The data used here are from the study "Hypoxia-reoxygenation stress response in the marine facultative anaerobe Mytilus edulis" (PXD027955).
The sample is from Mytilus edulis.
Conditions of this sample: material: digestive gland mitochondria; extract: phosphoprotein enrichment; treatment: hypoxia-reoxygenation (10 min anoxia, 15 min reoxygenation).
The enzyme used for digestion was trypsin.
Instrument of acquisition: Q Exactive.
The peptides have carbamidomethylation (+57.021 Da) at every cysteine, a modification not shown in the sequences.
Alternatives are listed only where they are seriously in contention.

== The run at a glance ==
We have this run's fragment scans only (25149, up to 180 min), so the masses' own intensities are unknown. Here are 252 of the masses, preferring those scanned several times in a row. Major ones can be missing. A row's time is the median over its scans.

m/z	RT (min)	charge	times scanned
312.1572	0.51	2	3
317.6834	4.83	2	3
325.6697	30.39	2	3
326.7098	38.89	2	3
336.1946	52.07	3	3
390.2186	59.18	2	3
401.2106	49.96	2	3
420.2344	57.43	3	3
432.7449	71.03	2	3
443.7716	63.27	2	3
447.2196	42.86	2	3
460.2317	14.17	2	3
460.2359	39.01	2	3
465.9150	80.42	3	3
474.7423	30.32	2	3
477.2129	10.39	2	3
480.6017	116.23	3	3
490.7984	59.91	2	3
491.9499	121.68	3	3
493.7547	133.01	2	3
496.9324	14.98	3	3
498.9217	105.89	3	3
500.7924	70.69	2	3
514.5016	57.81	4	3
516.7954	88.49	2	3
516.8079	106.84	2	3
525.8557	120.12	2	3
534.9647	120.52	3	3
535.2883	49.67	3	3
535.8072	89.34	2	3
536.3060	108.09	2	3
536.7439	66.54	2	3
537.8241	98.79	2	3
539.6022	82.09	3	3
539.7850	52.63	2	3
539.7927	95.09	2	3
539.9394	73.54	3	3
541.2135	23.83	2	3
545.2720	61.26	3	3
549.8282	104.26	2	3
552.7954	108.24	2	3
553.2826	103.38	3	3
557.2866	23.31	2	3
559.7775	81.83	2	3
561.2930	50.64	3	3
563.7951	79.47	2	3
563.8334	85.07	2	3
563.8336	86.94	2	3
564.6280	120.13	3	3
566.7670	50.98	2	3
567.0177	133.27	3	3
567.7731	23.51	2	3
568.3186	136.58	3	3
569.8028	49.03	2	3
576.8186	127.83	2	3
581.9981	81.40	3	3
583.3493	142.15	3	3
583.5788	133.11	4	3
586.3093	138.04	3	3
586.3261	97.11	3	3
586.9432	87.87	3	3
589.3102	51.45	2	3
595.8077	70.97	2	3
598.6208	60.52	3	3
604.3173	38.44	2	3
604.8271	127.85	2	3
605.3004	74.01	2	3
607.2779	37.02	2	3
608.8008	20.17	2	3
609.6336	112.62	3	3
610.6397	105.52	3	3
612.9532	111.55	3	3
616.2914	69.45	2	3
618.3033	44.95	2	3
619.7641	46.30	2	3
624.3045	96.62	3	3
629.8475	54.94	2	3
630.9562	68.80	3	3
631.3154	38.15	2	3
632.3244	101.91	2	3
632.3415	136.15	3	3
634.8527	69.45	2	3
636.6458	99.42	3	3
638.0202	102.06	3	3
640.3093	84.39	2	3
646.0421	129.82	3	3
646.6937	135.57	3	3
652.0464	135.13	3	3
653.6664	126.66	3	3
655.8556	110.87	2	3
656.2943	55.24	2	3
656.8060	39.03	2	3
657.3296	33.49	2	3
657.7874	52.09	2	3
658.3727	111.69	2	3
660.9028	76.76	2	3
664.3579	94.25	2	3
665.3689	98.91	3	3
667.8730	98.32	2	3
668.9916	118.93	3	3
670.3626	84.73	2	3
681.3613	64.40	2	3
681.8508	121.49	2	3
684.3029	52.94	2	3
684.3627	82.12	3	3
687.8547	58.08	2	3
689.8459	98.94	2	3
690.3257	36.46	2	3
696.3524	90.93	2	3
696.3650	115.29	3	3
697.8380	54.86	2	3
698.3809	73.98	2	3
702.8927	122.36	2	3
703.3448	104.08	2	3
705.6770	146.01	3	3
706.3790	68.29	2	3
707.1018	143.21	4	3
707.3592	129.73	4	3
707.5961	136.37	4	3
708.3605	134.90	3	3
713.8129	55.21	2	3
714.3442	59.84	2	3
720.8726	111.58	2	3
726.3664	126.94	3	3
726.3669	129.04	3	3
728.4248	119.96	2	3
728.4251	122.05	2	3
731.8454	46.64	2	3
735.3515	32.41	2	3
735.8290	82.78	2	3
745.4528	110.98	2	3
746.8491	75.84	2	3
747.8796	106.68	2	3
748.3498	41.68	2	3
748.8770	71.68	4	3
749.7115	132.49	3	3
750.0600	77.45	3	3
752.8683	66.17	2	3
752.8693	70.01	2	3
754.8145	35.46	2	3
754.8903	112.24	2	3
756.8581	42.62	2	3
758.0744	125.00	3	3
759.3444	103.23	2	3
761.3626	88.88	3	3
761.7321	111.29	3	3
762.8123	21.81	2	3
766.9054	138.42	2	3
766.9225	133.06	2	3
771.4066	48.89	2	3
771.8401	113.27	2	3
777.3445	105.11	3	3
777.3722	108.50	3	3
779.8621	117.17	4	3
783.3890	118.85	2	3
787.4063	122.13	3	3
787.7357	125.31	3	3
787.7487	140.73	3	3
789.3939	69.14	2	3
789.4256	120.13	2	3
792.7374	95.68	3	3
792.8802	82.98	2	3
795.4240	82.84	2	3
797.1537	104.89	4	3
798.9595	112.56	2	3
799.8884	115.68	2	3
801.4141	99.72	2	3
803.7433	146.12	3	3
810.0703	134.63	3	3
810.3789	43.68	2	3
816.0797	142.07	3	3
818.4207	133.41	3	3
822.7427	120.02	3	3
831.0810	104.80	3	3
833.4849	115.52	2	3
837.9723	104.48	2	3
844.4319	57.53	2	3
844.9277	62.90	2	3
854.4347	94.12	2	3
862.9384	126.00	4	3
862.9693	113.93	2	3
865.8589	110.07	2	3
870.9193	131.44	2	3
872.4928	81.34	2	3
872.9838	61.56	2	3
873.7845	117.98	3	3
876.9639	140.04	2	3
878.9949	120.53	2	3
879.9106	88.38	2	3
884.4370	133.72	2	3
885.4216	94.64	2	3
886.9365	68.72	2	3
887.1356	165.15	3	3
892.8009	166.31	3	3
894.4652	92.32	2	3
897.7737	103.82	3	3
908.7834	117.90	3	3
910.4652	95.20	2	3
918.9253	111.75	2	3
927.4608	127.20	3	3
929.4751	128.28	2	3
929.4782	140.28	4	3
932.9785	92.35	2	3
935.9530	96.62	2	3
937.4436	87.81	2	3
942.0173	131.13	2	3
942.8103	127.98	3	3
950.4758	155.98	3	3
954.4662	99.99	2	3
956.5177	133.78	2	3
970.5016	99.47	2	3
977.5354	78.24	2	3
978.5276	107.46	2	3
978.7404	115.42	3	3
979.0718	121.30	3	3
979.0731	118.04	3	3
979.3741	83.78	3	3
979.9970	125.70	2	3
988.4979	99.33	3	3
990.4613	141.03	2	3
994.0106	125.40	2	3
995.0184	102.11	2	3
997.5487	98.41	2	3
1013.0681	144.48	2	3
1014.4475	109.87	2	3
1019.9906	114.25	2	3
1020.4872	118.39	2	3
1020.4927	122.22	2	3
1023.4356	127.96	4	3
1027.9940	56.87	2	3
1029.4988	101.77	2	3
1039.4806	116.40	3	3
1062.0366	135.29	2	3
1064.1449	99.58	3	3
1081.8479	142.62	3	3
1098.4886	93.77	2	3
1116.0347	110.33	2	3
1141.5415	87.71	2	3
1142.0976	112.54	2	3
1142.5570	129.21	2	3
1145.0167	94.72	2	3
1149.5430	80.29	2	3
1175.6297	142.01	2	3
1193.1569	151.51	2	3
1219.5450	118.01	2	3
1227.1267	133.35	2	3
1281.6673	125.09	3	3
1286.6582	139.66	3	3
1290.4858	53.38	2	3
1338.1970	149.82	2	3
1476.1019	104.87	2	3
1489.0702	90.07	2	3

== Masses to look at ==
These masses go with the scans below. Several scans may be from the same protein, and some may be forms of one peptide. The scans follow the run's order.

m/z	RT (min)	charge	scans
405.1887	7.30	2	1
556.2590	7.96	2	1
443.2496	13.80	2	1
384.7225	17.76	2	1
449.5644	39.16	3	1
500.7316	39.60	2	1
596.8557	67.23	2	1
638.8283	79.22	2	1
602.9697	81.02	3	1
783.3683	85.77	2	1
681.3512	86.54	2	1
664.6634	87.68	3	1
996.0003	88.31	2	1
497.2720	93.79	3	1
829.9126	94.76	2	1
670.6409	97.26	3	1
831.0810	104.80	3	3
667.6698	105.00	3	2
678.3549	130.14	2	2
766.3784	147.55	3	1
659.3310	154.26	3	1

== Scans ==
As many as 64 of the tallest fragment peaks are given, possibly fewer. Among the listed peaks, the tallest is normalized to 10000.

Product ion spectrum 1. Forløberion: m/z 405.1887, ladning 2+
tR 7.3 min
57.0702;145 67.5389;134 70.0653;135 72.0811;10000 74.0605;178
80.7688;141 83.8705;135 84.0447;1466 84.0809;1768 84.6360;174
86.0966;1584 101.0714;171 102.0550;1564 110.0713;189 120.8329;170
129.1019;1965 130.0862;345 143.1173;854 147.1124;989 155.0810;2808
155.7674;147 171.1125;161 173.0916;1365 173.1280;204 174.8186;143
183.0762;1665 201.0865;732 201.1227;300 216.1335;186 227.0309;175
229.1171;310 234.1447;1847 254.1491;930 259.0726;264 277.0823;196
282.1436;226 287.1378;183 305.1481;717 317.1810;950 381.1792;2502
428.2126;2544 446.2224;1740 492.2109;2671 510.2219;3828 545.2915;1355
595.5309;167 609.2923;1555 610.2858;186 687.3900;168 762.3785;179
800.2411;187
Fragment annotation: 147.1124 y1+ +K, 234.1447 y2+ +S, 381.1792 y3+ +M[Oxidation], 510.2219 y4+ +E, 609.2923 y5+ +V, 305.1481 y5++, 201.0865 b2+ +EA, 129.1019 y1-H2O+, 130.0862 y1-NH3+, 216.1335 y2-H2O+, 317.1810 y3-CH4SO+, 446.2224 y4-CH4SO+, 492.2109 y4-H2O+, 545.2915 y5-CH4SO+, 183.0762 b2-H2O+, 282.1436 b3-H2O+, 102.0550 a1+, 173.0916 a2+, 143.1173 internal-AV-CO, 171.1125 internal-AV, 201.1227 internal-VE-CO, 229.1171 internal-VE, 259.0726 internal-EM[Oxidation]-H2O, 277.0823 internal-EM[Oxidation], 72.0811 imm. V, 84.0447 imm. E-H2O, 84.0809 imm. K-NH3
Peptide: EAVEM[Oxidation]SK
How sure: 99%
From: Small ribosomal subunit protein mS26 (MEDL_19207, A0A8S3R9F0)

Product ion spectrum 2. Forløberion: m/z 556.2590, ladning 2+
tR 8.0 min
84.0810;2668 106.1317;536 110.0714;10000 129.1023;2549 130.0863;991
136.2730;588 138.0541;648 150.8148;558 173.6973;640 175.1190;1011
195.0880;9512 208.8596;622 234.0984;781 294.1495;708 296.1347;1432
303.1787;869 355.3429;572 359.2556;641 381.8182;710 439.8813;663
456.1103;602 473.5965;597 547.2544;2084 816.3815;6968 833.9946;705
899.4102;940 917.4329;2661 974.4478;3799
Fragment annotation: 175.1190 y1+ +R, 303.1787 y2+ +Q, 816.3815 y7+, 917.4329 y8+ +T, 974.4478 y9+ +G, 195.0880 b2+ +HG, 296.1347 b3+ +T, 899.4102 y8-H2O+, 547.2544 precursor-H2O++, 110.0714 imm. H
Peptide: HGTPSAEEQR
How sure: 99%
From: SRPR (MEDL_50233, A0A8S3TVZ5)

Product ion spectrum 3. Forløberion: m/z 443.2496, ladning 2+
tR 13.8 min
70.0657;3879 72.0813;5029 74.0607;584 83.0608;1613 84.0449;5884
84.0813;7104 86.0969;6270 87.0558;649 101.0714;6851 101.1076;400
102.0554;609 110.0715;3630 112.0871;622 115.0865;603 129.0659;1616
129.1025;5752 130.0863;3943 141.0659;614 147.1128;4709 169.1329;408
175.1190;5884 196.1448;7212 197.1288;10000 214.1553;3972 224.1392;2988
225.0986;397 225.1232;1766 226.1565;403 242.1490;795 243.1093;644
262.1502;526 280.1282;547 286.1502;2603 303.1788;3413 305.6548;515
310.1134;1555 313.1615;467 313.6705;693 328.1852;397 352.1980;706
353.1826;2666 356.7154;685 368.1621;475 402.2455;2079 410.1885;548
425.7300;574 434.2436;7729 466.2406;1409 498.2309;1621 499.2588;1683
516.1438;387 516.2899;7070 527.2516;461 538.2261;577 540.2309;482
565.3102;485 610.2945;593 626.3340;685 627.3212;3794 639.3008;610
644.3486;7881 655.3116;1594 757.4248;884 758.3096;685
Fragment annotation: 175.1190 y1+ +R, 303.1788 y2+ +Q, 402.2455 y3+ +V, 516.2899 y4+ +N, 644.3486 y5+ +Q, 757.4248 y6+ +L, 242.1490 b2+ +QL, 286.1502 y2-NH3+, 499.2588 y4-NH3+, 627.3212 y5-NH3+, 224.1392 b2-H2O+, 225.1232 b2-NH3+, 352.1980 b3-H2O+, 353.1826 b3-NH3+, 466.2406 b4-H2O+, 565.3102 b5-H2O+, 101.0714 a1+, 214.1553 a2+, 434.2436 precursor-H2O++, 243.1093 internal-QN, 72.0813 imm. V, 84.0449 imm. Q-NH3, 86.0969 imm. L/I, 87.0558 imm. N, 112.0871 imm. R-NH3
Peptide: QLQNVQR
How sure: 99%
From: Innexin (inx, A0A8S3PV02)

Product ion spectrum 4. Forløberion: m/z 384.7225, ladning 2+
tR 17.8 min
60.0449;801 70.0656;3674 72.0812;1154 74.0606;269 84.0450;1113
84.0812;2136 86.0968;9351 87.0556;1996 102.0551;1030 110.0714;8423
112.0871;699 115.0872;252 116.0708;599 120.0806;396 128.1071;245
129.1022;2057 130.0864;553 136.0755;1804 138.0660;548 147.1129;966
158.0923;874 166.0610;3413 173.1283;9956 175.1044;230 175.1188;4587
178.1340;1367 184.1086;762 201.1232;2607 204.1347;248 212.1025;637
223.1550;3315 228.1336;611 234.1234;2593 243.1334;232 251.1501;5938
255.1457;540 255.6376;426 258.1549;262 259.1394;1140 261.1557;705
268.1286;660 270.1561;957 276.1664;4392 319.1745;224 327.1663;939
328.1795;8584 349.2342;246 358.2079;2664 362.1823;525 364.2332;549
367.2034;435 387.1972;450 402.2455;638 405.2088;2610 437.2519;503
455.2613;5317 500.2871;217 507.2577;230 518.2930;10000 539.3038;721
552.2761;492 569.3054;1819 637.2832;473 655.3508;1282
Fragment annotation: 147.1129 y1+ +K, 204.1347 y2+ +G, 405.2088 y4+ +SN, 518.2930 y5+ +L, 251.1501 b2+ +HL, 364.2332 b3+ +L, 129.1022 y1-H2O+, 130.0864 y1-NH3+, 387.1972 y4-H2O+, 500.2871 y5-H2O+, 223.1550 a2+, 60.0449 imm. S, 84.0812 imm. K-NH3, 86.0968 imm. L/I, 87.0556 imm. N, 110.0714 imm. H
Peptide: HLLSNGK
How sure: 10%
Runners-up: HILSNGK - 10%
Mass alone cannot separate the I and L versions.
From: C2H2-type domain-containing protein (MEDL_7799, A0A8S3Q7T8), if the peptide is right

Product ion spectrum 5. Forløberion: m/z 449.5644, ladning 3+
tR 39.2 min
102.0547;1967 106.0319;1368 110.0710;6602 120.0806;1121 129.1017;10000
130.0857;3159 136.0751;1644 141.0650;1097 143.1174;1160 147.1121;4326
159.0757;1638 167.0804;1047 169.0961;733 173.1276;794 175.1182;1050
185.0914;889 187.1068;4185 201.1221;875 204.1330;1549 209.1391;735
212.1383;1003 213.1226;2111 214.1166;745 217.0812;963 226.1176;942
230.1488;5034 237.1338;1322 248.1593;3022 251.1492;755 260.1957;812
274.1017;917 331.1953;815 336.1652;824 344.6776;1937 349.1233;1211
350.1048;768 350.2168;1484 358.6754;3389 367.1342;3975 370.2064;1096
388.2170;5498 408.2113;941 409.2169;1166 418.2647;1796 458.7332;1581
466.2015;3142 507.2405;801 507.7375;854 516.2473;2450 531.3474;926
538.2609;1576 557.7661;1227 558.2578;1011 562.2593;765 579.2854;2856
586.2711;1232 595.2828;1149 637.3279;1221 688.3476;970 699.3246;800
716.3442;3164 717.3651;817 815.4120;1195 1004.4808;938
Fragment annotation: 147.1121 y1+ +K, 260.1957 y2+ +L, 418.2647 y4+ +GT, 531.3474 y5+ +I, 1004.4808 y9+, 129.1017 y1-H2O+, 130.0857 y1-NH3+, 201.1221 y4-NH3++, 187.1068 a2+
Peptide: VDKDQDDIGTLK
How sure: 90%
From: TPTE (MEDL_4969, A0A8S3Q300)

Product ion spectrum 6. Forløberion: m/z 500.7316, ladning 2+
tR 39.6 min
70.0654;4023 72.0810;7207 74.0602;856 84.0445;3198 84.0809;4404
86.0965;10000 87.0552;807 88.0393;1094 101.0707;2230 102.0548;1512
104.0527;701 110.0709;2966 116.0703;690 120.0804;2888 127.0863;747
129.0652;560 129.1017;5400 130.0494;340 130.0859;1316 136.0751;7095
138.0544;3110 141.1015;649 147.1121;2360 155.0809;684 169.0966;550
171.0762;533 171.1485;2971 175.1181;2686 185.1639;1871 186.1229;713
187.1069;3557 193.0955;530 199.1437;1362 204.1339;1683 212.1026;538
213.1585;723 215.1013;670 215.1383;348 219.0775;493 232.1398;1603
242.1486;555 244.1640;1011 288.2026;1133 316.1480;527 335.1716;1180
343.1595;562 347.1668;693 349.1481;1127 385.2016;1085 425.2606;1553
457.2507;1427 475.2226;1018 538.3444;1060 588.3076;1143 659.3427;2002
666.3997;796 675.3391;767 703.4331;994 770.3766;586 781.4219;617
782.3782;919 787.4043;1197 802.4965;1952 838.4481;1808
Fragment annotation: 147.1121 y1+ +K, 204.1339 y2+ +G, 335.1716 y3+ +M, 782.3782 y7+, 219.0775 b2+ +AM[Oxidation], 129.1017 y1-H2O+, 130.0859 y1-NH3+, 186.1229 y2-H2O+, 187.1069 y2-NH3+, 155.0809 b2-CH4SO+, 349.1481 internal-SNF, 72.0810 imm. V, 84.0809 imm. K-NH3, 87.0552 imm. N, 104.0527 imm. M, 120.0804 imm. F
Peptide: AM[Oxidation]SNFVMGK
How sure: 99%
From: TROVE2 (MEDL_36844, A0A8S3SZ51)

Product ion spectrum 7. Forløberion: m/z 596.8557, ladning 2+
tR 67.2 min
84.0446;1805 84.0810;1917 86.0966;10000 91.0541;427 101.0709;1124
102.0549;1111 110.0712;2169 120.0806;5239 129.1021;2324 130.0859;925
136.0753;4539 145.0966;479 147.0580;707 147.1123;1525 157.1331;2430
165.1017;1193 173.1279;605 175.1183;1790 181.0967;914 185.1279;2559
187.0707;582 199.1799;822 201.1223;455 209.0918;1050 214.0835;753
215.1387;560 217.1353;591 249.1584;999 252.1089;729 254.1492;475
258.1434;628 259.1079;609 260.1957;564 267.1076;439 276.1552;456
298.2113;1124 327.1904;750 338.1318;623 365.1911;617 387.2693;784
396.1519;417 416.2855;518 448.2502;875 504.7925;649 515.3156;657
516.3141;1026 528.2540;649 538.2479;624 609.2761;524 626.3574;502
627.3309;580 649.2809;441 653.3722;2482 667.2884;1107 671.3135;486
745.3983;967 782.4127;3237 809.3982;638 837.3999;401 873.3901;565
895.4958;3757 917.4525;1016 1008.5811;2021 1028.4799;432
Fragment annotation: 175.1183 y1+ +R, 387.2693 y3+ +LV, 516.3141 y4+ +E, 653.3722 y5+ +H, 327.1904 y5++, 782.4127 y6+ +E, 895.4958 y7+ +I, 448.2502 y7++, 1008.5811 y8+ +I, 504.7925 y8++, 185.1279 b2+ +AL, 298.2113 b3+ +I, 157.1331 a2+, 267.1076 internal-EH, 396.1519 internal-EHE, 84.0446 imm. E-H2O, 86.0966 imm. L/I, 102.0549 imm. E, 110.0712 imm. H
Peptide: ALIIEHELVR
How sure: 99%
From: TROVE2 (MEDL_36844, A0A8S3SZ51)

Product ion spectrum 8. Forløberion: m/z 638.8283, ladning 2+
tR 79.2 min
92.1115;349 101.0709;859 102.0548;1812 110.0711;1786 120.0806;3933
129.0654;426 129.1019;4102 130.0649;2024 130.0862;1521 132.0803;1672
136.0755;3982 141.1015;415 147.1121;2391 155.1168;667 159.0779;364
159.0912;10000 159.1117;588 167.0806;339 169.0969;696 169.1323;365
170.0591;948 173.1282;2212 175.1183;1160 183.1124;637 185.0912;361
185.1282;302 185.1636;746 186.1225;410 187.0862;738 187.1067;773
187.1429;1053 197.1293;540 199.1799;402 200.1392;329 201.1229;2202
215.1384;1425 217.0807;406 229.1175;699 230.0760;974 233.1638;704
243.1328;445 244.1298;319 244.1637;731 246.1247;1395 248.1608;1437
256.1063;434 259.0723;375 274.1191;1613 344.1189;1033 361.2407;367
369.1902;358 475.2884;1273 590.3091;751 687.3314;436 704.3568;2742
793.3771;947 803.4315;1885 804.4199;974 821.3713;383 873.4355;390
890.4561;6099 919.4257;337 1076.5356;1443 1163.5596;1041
Fragment annotation: 147.1121 y1+ +K, 248.1608 y2+ +T, 361.2407 y3+ +I, 475.2884 y4+ +N, 590.3091 y5+ +D, 704.3568 y6+ +N, 803.4315 y7+ +V, 890.4561 y8+ +S, 1076.5356 y9+ +W, 1163.5596 y10+ +S, 201.1229 b2+ +LS, 129.1019 y1-H2O+, 130.0862 y1-NH3+, 687.3314 y6-NH3+, 873.4355 y8-NH3+, 183.1124 b2-H2O+, 369.1902 b3-H2O+, 173.1282 a2+, 159.1117 internal-SV-CO, 169.0969 internal-SV-H2O, 187.1067 internal-SV, 187.1429 internal-IT-CO, 197.1293 internal-IT-H2O, 215.1384 internal-IT, 230.0760 internal-ND, 246.1247 internal-SW-CO, 256.1063 internal-SW-H2O, 274.1191 internal-SW, 344.1189 internal-NDN, 159.0912 imm. W
Peptide: LSWSVNDNITK
How sure: 99%
From: TROVE2 (MEDL_36844, A0A8S3SZ51)

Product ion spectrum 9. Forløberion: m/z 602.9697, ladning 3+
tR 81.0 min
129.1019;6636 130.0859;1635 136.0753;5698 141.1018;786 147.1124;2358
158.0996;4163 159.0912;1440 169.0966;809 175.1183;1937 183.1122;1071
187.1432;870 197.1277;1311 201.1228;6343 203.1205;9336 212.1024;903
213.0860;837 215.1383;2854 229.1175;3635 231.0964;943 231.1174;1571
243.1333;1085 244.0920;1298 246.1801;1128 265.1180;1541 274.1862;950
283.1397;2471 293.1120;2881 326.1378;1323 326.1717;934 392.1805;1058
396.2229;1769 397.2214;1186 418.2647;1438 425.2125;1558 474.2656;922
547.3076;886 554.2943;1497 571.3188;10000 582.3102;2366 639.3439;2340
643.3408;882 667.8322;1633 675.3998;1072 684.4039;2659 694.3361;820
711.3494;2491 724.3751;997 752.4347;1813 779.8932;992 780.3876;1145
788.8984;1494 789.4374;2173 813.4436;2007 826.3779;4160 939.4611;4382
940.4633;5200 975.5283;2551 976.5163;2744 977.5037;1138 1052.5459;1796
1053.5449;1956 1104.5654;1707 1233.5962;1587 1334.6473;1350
Fragment annotation: 147.1124 y1+ +K, 246.1801 y2+ +V, 418.2647 y4+ +TA, 547.3076 y5+ +E, 675.3998 y6+ +K, 789.4374 y7+ +N, 975.5283 y8+ +W, 1104.5654 y9+ +E, 1233.5962 y10+ +E, 1334.6473 y11+ +T, 667.8322 y11++, 724.3751 y12++ +L, 788.8984 y13++ +E, 231.1174 b2+ +MV, 129.1019 y1-H2O+, 130.0859 y1-NH3+, 201.1228 y4-NH3++, 779.8932 y13-H2O++, 780.3876 y13-NH3++, 203.1205 a2+, 159.0912 imm. W
Peptide: MVELTEEWNKETAVK
How sure: 99%
From: Small ribosomal subunit protein mS26 (MEDL_19207, A0A8S3R9F0)
Probable second peptide in the scan: DLKPANILLDENGHVR, 3+, precursor 602.00. Ions: 175.1183 y1+, 229.1175 b2+, 274.1862 y2+, 582.3102 y5+, 639.3439 b6+, 711.3494 y6+, 826.3779 y7+, 939.4611 y8+, 1052.5459 y9+

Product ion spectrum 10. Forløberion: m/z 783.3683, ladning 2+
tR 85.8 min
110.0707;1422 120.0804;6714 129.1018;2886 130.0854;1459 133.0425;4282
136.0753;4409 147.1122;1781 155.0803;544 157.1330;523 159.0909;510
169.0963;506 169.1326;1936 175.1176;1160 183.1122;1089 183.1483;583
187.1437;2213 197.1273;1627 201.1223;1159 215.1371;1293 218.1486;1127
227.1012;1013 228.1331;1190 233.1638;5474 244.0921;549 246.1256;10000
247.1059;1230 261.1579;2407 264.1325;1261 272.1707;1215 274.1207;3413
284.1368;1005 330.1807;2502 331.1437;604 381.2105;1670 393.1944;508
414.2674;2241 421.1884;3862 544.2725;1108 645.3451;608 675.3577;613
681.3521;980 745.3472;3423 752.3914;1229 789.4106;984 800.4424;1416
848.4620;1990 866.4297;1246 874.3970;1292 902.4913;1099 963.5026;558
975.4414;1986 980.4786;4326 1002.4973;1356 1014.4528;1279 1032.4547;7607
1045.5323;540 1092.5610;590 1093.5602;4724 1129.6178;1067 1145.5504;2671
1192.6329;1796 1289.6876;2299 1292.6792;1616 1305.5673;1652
Fragment annotation: 147.1122 y1+ +K, 218.1486 y2+ +A, 381.2105 y3+ +Y, 544.2725 y4+ +Y, 745.3472 y7+ +GGS, 874.3970 y8+ +E, 975.4414 y9+ +T, 1032.4547 y10+ +G, 1145.5504 y11+ +L, 1305.5673 y12+ +C, 261.1579 b2+ +FL, 421.1884 b3+ +C, 129.1018 y1-H2O+, 130.0854 y1-NH3+, 201.1223 y2-NH3+, 1014.4528 y10-H2O+, 233.1638 a2+, 393.1944 a3+, 244.0921 internal-EGG, 246.1256 internal-LC-CO, 274.1207 internal-LC, 331.1437 internal-CLG, 120.0804 imm. F, 133.0425 imm. C(cam), 136.0753 imm. Y
Peptide: FLCLGTEGGSYYAK
How sure: 99%
From: TROVE2 (MEDL_36844, A0A8S3SZ51)
Probable second peptide in the scan: GGYPVLNNATEIYR, 2+, precursor 783.90. Ions: 175.1176 y1+, 681.3521 y5+, 752.3914 y6+, 866.4297 y7+, 980.4786 y8+, 1093.5602 y9+, 1192.6329 y10+

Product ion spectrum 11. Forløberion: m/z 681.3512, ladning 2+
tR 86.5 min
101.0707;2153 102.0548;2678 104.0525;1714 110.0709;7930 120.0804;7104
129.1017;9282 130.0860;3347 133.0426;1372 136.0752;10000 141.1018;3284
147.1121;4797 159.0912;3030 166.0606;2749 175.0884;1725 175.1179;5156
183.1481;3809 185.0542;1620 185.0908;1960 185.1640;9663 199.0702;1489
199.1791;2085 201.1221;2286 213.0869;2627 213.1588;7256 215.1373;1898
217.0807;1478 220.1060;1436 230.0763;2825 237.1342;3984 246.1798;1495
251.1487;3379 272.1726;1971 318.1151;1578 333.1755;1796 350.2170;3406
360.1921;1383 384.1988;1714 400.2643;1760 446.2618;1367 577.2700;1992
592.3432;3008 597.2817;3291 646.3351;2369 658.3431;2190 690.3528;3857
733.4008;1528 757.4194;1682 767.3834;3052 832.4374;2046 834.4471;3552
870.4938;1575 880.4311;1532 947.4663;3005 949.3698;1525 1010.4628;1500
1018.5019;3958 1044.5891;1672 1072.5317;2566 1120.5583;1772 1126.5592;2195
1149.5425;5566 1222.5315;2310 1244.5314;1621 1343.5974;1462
Fragment annotation: 147.1121 y1+ +K, 333.1755 y3+ +AD, 446.2618 y4+ +I, 646.3351 y6+ +AE, 832.4374 y8+ +SV, 947.4663 y9+ +D, 1018.5019 y10+ +A, 1149.5425 y11+ +M, 213.1588 b2+ +IV, 129.1017 y1-H2O+, 130.0860 y1-NH3+, 185.1640 a2+, 102.0548 imm. E, 104.0525 imm. M
Peptide: IVMADSVAEIADK
How sure: 99%
From: NBR1 (MEDL_39668, A0A8S3T7U4)

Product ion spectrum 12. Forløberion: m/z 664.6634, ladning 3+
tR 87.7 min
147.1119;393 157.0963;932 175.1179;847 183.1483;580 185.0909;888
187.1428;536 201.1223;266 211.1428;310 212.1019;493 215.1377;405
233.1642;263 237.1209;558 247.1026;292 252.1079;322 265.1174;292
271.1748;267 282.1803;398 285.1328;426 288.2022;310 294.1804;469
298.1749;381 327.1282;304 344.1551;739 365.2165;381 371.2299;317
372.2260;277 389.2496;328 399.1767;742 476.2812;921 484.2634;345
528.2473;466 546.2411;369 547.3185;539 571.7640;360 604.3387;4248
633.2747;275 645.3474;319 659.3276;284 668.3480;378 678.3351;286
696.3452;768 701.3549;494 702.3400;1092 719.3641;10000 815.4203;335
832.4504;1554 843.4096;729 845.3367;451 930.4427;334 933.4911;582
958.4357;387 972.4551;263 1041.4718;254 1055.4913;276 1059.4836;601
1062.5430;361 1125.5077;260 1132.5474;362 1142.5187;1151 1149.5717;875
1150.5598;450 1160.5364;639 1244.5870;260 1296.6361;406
Fragment annotation: 175.1179 y1+ +R, 288.2022 y2+ +L, 389.2496 y3+ +T, 476.2812 y4+ +S, 547.3185 y5+ +A, 604.3387 y6+ +G, 719.3641 y7+ +N[Deamidated], 832.4504 y8+ +I, 933.4911 y9+ +T, 1062.5430 y10+ +E, 1149.5717 y11+ +S, 1296.6361 y12+ +F, 185.0909 b2+ +SP, 298.1749 b3+ +I, 696.3452 b6+ +FNH, 843.4096 b7+ +F, 930.4427 b8+ +S, 1059.4836 b9+ +E, 1160.5364 b10+ +T, 271.1748 y2-NH3+, 372.2260 y3-NH3+, 701.3549 y7-H2O+, 702.3400 y7-NH3+, 815.4203 y8-NH3+, 1132.5474 y11-NH3+, 678.3351 b6-H2O+, 1041.4718 b9-H2O+, 1142.5187 b10-H2O+, 571.7640 b10-H2O++, 157.0963 a2+, 668.3480 a6+, 183.1483 internal-PI-CO, 187.1428 internal-TI-CO, 211.1428 internal-PI, 215.1377 internal-TI, 252.1079 internal-NH, 285.1328 internal-HF, 399.1767 internal-FNH, 546.2411 internal-FNHF
Peptide: SPIFNHFSETIN[Deamidated]GASTLR
How sure: 99%
From: ABC-type glutathione-S-conjugate transporter (MEDL_18528, A0A8S3RAR4)

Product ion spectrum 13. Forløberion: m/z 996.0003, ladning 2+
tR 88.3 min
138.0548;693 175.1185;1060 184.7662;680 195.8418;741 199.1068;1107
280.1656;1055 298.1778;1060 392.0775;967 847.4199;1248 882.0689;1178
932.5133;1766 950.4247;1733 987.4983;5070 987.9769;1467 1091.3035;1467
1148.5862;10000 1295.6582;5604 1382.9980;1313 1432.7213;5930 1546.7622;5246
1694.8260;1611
Compared with scan 12, the neutral mass is about 0.98 Da lighter. Recurring here: that scan's b3+ and y1+. Moved by the same mass: that scan's y9+ to 932.5133, y11+ to 1148.5862, y12+ to 1295.6582.
Fragment annotation: 175.1185 y1+ +R, 932.5133 y9+, 1148.5862 y11+ +SE, 1295.6582 y12+ +F, 1432.7213 y13+ +H, 1546.7622 y14+ +N, 847.4199 y15++ +F, 298.1778 b3+ +SPI, 280.1656 b3-H2O+, 987.4983 precursor-NH3++
Peptide: SPIFNHFSETINGASTLR
How sure: 90%
From: ABC-type glutathione-S-conjugate transporter (MEDL_18528, A0A8S3RAR4)

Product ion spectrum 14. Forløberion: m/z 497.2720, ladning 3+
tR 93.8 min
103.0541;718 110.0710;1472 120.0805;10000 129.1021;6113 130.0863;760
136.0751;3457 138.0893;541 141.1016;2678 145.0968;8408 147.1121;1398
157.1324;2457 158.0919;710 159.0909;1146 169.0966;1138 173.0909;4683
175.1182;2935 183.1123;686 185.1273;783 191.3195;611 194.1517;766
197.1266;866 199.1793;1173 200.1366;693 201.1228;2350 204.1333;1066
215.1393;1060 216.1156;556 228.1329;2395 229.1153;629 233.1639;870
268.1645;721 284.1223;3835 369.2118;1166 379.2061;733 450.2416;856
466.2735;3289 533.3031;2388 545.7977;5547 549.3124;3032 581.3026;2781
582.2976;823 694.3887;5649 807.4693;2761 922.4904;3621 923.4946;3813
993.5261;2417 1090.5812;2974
Fragment annotation: 175.1182 y1+ +R, 466.2735 y3+ +KY, 581.3026 y4+ +D, 694.3887 y5+ +I, 807.4693 y6+ +I, 922.4904 y7+ +D, 993.5261 y8+ +A, 1090.5812 y9+ +P, 545.7977 y9++, 173.0909 b2+ +TA, 158.0919 y1-NH3+, 268.1645 b3-H2O+, 145.0968 a2+, 141.1016 internal-PA-CO, 157.1324 internal-AL-CO, 169.0966 internal-PA, 185.1273 internal-AL, 200.1366 internal-LN-CO, 201.1228 internal-DI-CO, 228.1329 internal-LN, 229.1153 internal-DI, 284.1223 internal-PAD, 136.0751 imm. Y, 923.4946 y7+ iso1
Peptide: TALNPADIIDKYR
How sure: 99%
From: TRAPPC9 (MEDL_47221, A0A8S3TLQ7)

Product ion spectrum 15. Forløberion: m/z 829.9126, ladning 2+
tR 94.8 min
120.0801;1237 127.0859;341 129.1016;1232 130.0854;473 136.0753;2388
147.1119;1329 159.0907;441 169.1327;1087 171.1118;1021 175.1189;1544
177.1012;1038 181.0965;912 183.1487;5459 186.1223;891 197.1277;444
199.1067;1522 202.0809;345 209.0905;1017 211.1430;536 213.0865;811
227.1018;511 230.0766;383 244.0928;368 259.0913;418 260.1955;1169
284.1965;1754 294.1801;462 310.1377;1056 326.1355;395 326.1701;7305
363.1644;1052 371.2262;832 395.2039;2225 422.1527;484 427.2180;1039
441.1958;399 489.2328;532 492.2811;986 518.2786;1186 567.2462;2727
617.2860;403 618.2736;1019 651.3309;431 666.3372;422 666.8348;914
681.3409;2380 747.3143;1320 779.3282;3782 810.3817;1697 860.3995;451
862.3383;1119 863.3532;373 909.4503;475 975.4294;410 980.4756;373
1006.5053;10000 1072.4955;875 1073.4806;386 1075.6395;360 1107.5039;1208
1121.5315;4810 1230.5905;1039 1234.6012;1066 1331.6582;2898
Fragment annotation: 147.1119 y1+ +K, 260.1955 y2+ +L, 518.2786 y4+ +EE, 681.3409 y5+ +Y, 810.3817 y6+ +E, 909.4503 y7+ +V, 1006.5053 y8+ +P, 1121.5315 y9+ +D, 1234.6012 y10+ +I, 1331.6582 y11+ +P, 666.3372 y11++, 227.1018 b2+ +EP, 129.1016 y1-H2O+, 130.0854 y1-NH3+, 371.2262 y3-H2O+, 209.0905 b2-H2O+, 310.1377 b3-H2O+, 199.1067 a2+, 169.1327 internal-PV-CO, 183.1487 internal-PI-CO, 197.1277 internal-PV, 211.1430 internal-PI, 213.0865 internal-DP, 259.0913 internal-EE, 326.1701 internal-PID, 422.1527 internal-EYE, 427.2180 internal-TPID, 441.1958 internal-DPVE, 489.2328 internal-PVEY, 618.2736 internal-PVEYE, 651.3309 internal-PIDPVE, 747.3143 internal-PVEYEE, 136.0753 imm. Y
Peptide: EPTPIDPVEYEELK
How sure: 99%
From: Small ribosomal subunit protein mS26 (MEDL_19207, A0A8S3R9F0)

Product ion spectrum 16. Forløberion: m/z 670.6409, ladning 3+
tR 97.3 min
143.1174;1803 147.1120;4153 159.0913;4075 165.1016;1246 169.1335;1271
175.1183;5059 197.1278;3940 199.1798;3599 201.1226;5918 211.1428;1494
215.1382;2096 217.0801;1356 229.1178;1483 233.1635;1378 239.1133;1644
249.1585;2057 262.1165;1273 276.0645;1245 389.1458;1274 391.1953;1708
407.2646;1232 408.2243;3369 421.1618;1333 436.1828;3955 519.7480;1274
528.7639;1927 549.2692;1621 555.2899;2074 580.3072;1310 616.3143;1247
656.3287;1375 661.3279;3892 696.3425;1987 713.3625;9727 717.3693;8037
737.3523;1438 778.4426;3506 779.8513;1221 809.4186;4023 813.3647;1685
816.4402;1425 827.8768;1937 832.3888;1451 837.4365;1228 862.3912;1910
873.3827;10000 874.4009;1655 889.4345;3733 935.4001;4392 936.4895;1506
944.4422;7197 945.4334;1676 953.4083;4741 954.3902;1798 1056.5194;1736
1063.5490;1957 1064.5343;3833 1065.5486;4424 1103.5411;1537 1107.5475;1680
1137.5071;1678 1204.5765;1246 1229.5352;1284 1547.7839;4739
Fragment annotation: 147.1120 y1+ +K, 408.2243 y3+ +NF, 555.2899 y4+ +F, 656.3287 y5+ +T, 713.3625 y6+ +G, 873.3827 y7+ +C, 944.4422 y8+ +A, 953.4083 b8+, 1137.5071 b10+ +LA, 391.1953 y3-NH3+, 696.3425 y6-NH3+, 935.4001 b8-H2O+, 389.1458 internal-DCL
Peptide: YKDCLTDGLACGTFNFK
How sure: 99%
From: SRPR (MEDL_50233, A0A8S3TVZ5)

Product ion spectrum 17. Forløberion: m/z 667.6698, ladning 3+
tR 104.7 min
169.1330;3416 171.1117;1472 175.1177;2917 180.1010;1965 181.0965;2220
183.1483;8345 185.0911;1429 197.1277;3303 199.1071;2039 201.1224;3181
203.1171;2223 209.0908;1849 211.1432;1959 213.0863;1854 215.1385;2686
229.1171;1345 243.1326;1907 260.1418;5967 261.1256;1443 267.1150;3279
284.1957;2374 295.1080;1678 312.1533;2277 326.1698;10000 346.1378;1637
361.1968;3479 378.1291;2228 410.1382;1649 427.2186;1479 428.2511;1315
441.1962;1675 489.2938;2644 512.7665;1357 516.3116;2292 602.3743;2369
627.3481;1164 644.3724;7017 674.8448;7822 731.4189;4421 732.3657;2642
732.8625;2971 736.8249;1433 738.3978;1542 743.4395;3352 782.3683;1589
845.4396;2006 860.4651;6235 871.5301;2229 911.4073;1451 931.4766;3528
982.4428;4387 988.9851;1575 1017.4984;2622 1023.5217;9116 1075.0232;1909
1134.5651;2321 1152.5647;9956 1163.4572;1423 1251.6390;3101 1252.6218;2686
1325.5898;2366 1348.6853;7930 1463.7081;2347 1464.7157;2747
Against scan 15, this peptide measures about 342.18 Da heavier. Shifted by that mass: that scan's y1+ to 489.2938 (y3+ here), y2+ to 602.3743 (y4+ here), y4+ to 860.4651 (y6+ here), y5+ to 1023.5217 (y7+ here), y6+ to 1152.5647 (y8+ here).
Fragment annotation: 175.1177 y1+ +R, 361.1968 y2+ +W, 489.2938 y3+ +K, 602.3743 y4+ +L, 731.4189 y5+ +E, 860.4651 y6+ +E, 1023.5217 y7+ +Y, 1152.5647 y8+ +E, 1251.6390 y9+ +V, 1348.6853 y10+ +P, 674.8448 y10++, 1463.7081 y11+ +D, 732.3657 y11++, 1134.5651 y8-H2O+, 209.0908 b2-H2O+, 199.1071 a2+, 312.1533 internal-DPV, 326.1698 internal-PID, 427.2186 internal-TPID, 441.1962 internal-DPVE, 732.8625 y11++ iso1, 1464.7157 y11+ iso1
Peptide: EPTPIDPVEYEELKWR
How sure: 99%
From: Small ribosomal subunit protein mS26 (MEDL_19207, A0A8S3R9F0)

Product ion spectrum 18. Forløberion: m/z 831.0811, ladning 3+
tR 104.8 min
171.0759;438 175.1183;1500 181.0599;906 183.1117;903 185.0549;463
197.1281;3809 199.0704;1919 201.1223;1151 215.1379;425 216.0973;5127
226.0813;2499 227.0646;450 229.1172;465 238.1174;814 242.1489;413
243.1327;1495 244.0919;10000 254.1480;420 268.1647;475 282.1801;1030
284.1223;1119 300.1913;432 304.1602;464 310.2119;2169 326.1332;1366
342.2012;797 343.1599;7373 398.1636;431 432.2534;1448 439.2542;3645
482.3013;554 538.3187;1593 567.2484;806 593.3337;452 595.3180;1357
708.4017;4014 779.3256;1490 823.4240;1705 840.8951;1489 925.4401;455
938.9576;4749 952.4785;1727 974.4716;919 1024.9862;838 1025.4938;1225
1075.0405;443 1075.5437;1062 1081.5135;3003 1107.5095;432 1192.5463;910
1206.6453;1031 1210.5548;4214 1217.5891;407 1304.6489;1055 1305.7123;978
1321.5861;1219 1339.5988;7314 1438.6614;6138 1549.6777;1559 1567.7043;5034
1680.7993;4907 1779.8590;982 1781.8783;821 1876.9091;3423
Fragment annotation: nothing assigned
Peptide: unidentified

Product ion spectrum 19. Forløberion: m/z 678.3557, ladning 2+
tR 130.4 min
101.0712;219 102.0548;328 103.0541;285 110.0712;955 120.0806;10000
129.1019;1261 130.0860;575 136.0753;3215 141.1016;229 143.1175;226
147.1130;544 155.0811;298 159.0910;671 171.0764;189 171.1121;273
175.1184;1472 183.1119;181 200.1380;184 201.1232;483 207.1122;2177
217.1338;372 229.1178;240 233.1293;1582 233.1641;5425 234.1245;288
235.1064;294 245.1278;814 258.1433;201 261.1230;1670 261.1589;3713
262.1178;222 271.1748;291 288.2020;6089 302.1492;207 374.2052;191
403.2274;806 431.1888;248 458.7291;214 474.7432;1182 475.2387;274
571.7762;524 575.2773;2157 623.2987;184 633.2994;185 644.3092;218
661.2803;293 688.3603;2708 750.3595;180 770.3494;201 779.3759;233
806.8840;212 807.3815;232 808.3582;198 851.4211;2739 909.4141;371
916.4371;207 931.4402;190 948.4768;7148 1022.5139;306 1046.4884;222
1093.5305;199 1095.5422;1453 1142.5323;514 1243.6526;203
Fragment annotation: 175.1184 y1+ +R, 288.2020 y2+ +I, 403.2274 y3+ +D, 575.2773 y5+ +GD, 688.3603 y6+ +I, 851.4211 y7+ +Y, 948.4768 y8+ +P, 474.7432 y8++, 1095.5422 y9+ +F, 261.1589 b2+ +LF, 271.1748 y2-NH3+, 931.4402 y8-NH3+, 233.1641 a2+, 143.1175 internal-IG-CO, 171.1121 internal-IG, 201.1232 internal-DI-CO, 217.1338 internal-FP-CO, 229.1178 internal-DI, 233.1293 internal-PY-CO, 245.1278 internal-FP, 261.1230 internal-PY, 374.2052 internal-PYI, 661.2803 internal-PYIGDD, 120.0806 imm. F, 136.0753 imm. Y
Peptide: LFFPYIGDDIR
How sure: 99%
From: long-chain-fatty-acid--CoA ligase (MEDL_45892, A0A8S3TI71)

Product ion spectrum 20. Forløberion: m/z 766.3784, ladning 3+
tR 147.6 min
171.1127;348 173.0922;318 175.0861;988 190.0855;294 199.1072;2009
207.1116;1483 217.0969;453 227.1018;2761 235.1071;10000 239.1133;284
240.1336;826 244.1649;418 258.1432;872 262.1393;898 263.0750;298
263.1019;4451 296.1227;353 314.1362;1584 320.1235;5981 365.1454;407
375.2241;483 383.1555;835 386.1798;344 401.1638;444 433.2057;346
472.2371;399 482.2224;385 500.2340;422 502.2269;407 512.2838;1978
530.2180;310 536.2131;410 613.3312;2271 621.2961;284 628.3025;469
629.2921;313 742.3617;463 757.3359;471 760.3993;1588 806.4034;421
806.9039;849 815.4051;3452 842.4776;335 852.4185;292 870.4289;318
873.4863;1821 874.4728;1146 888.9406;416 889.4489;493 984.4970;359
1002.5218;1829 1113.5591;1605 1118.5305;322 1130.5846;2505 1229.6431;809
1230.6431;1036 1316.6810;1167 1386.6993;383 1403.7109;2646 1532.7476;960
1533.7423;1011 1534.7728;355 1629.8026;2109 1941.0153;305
Fragment annotation: 262.1393 y2+ +DK, 375.2241 y3+ +I, 512.2838 y4+ +H, 613.3312 y5+ +T, 760.3993 y6+ +F, 873.4863 y7+ +L, 1002.5218 y8+ +E, 1130.5846 y9+ +Q, 1229.6431 y10+ +V, 1316.6810 y11+ +S, 1403.7109 y12+ +S, 1532.7476 y13+ +E, 1629.8026 y14+ +P, 815.4051 y14++, 888.9406 y15++ +F, 263.1019 b2+ +DF, 320.1235 b3+ +G, 433.2057 b4+ +L, 984.4970 y8-H2O+, 1113.5591 y9-NH3+, 1386.6993 y12-NH3+, 806.4034 y14-H2O++, 806.9039 y14-NH3++, 502.2269 b5-H2O+, 235.1071 a2+, 171.1127 internal-GL, 199.1072 internal-PE-CO, 227.1018 internal-PE, 239.1133 internal-TH, 240.1336 internal-GLS-H2O, 258.1432 internal-GLS, 296.1227 internal-PES-H2O, 314.1362 internal-PES, 386.1798 internal-FTH, 401.1638 internal-PESS, 500.2340 internal-PESSV, 889.4489 y15++ iso1, 1230.6431 y10+ iso1, 1533.7423 y13+ iso1
Peptide: DFGLSFPESSVQELFTHIDK with an M+1 precursor
How sure: 99%
From: Crustacean calcium-binding protein 23,Calcyphosin,Calcyphosin-like protein (MEDL_16816, A0A8S3RAP9)

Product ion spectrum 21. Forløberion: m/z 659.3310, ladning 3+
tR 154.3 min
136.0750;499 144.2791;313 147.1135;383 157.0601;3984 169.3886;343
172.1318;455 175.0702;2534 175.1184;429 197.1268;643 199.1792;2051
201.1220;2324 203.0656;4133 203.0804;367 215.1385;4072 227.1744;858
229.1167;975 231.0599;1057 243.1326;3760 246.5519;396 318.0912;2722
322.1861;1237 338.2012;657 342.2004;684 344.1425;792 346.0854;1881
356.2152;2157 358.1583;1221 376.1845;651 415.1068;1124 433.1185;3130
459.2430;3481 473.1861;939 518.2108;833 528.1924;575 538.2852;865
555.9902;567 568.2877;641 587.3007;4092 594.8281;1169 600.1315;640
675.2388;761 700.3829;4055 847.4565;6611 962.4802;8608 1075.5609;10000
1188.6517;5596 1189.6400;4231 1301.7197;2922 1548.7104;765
Fragment annotation: 175.1184 y1+ +R, 322.1861 y2+ +F, 459.2430 y3+ +H, 587.3007 y4+ +Q, 700.3829 y5+ +I, 847.4565 y6+ +F, 962.4802 y7+ +D, 1075.5609 y8+ +L, 538.2852 y8++, 1188.6517 y9+ +L, 594.8281 y9++, 1301.7197 y10+ +I, 203.0656 b2+ +SD, 318.0912 b3+ +D, 433.1185 b4+ +D, 675.2388 b6+ +IE, 415.1068 b4-H2O+, 528.1924 b5-H2O+, 175.0702 a2+, 199.1792 internal-IL-CO, 201.1220 internal-DI-CO, 215.1385 internal-IE-CO, 227.1744 internal-IL, 229.1167 internal-DI, 231.0599 internal-DD, 243.1326 internal-IE, 342.2004 internal-LLD, 344.1425 internal-DDI, 346.0854 internal-DDD, 356.2152 internal-IEI, 358.1583 internal-DIE, 376.1845 internal-LDF, 473.1861 internal-DDIE
Peptide: SDDDIEILLDFIQHFR
How sure: 99%
From: RAPGEF2 (MEDL_36298, A0A8S3SMP0)

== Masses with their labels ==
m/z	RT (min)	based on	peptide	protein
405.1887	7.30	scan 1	EAVEM[Oxidation]SK	Small ribosomal subunit protein mS26 (A0A8S3R9F0)
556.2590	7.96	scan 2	HGTPSAEEQR	SRPR (A0A8S3TVZ5)
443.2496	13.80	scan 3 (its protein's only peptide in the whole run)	QLQNVQR	inx (rests on one peptide)
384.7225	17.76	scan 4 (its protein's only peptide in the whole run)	HLLSNGK (only a guess)	C2H2-type domain-containing protein (A0A8S3Q7T8), if the peptide is right (rests on one peptide)
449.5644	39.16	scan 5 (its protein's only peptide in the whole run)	VDKDQDDIGTLK	TPTE (A0A8S3Q300) (rests on one peptide)
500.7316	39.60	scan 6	AM[Oxidation]SNFVMGK	TROVE2 (A0A8S3SZ51)
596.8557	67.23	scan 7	ALIIEHELVR	TROVE2 (A0A8S3SZ51)
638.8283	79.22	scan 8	LSWSVNDNITK	TROVE2 (A0A8S3SZ51)
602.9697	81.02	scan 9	MVELTEEWNKETAVK	Small ribosomal subunit protein mS26 (A0A8S3R9F0)
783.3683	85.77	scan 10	FLCLGTEGGSYYAK	TROVE2 (A0A8S3SZ51)
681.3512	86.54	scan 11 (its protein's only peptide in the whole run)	IVMADSVAEIADK	NBR1 (A0A8S3T7U4) (rests on one peptide)
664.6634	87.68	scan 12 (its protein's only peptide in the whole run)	SPIFNHFSETIN[Deamidated]GASTLR	ABC-type glutathione-S-conjugate transporter (A0A8S3RAR4) (rests on one peptide)
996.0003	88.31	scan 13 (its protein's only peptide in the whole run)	SPIFNHFSETINGASTLR	ABC-type glutathione-S-conjugate transporter (A0A8S3RAR4) (rests on one peptide)
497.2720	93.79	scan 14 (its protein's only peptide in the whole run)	TALNPADIIDKYR	TRAPPC9 (A0A8S3TLQ7) (rests on one peptide)
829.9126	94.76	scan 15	EPTPIDPVEYEELK	Small ribosomal subunit protein mS26 (A0A8S3R9F0)
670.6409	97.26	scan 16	YKDCLTDGLACGTFNFK	SRPR (A0A8S3TVZ5)
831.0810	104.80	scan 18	not assigned	-
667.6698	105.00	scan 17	EPTPIDPVEYEELKWR	Small ribosomal subunit protein mS26 (A0A8S3R9F0)
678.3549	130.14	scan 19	LFFPYIGDDIR	long-chain-fatty-acid--CoA ligase (A0A8S3TI71)
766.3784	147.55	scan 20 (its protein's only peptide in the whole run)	DFGLSFPESSVQELFTHIDK with an M+1 precursor	Crustacean calcium-binding protein 23,Calcyphosin,Calcyphosin-like protein (A0A8S3RAP9) (rests on one peptide)
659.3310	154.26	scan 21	SDDDIEILLDFIQHFR	RAPGEF2 (A0A8S3SMP0)

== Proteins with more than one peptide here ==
- Scans 1, 9, 15 and 17: 4 peptides of Small ribosomal subunit protein mS26 (MEDL_19207, A0A8S3R9F0). These scans cover residues 50-65, 88-94 and 105-119 of its 167 residues.
- Scans 2 and 16: 2 peptides of SRPR (MEDL_50233, A0A8S3TVZ5). These scans cover residues 94-110 and 268-277 of its 596 residues.
- Scans 6, 7, 8 and 10: 4 peptides of TROVE2 (MEDL_36844, A0A8S3SZ51). These scans cover residues 26-39, 183-192, 278-288 and 468-476 of its 477 residues.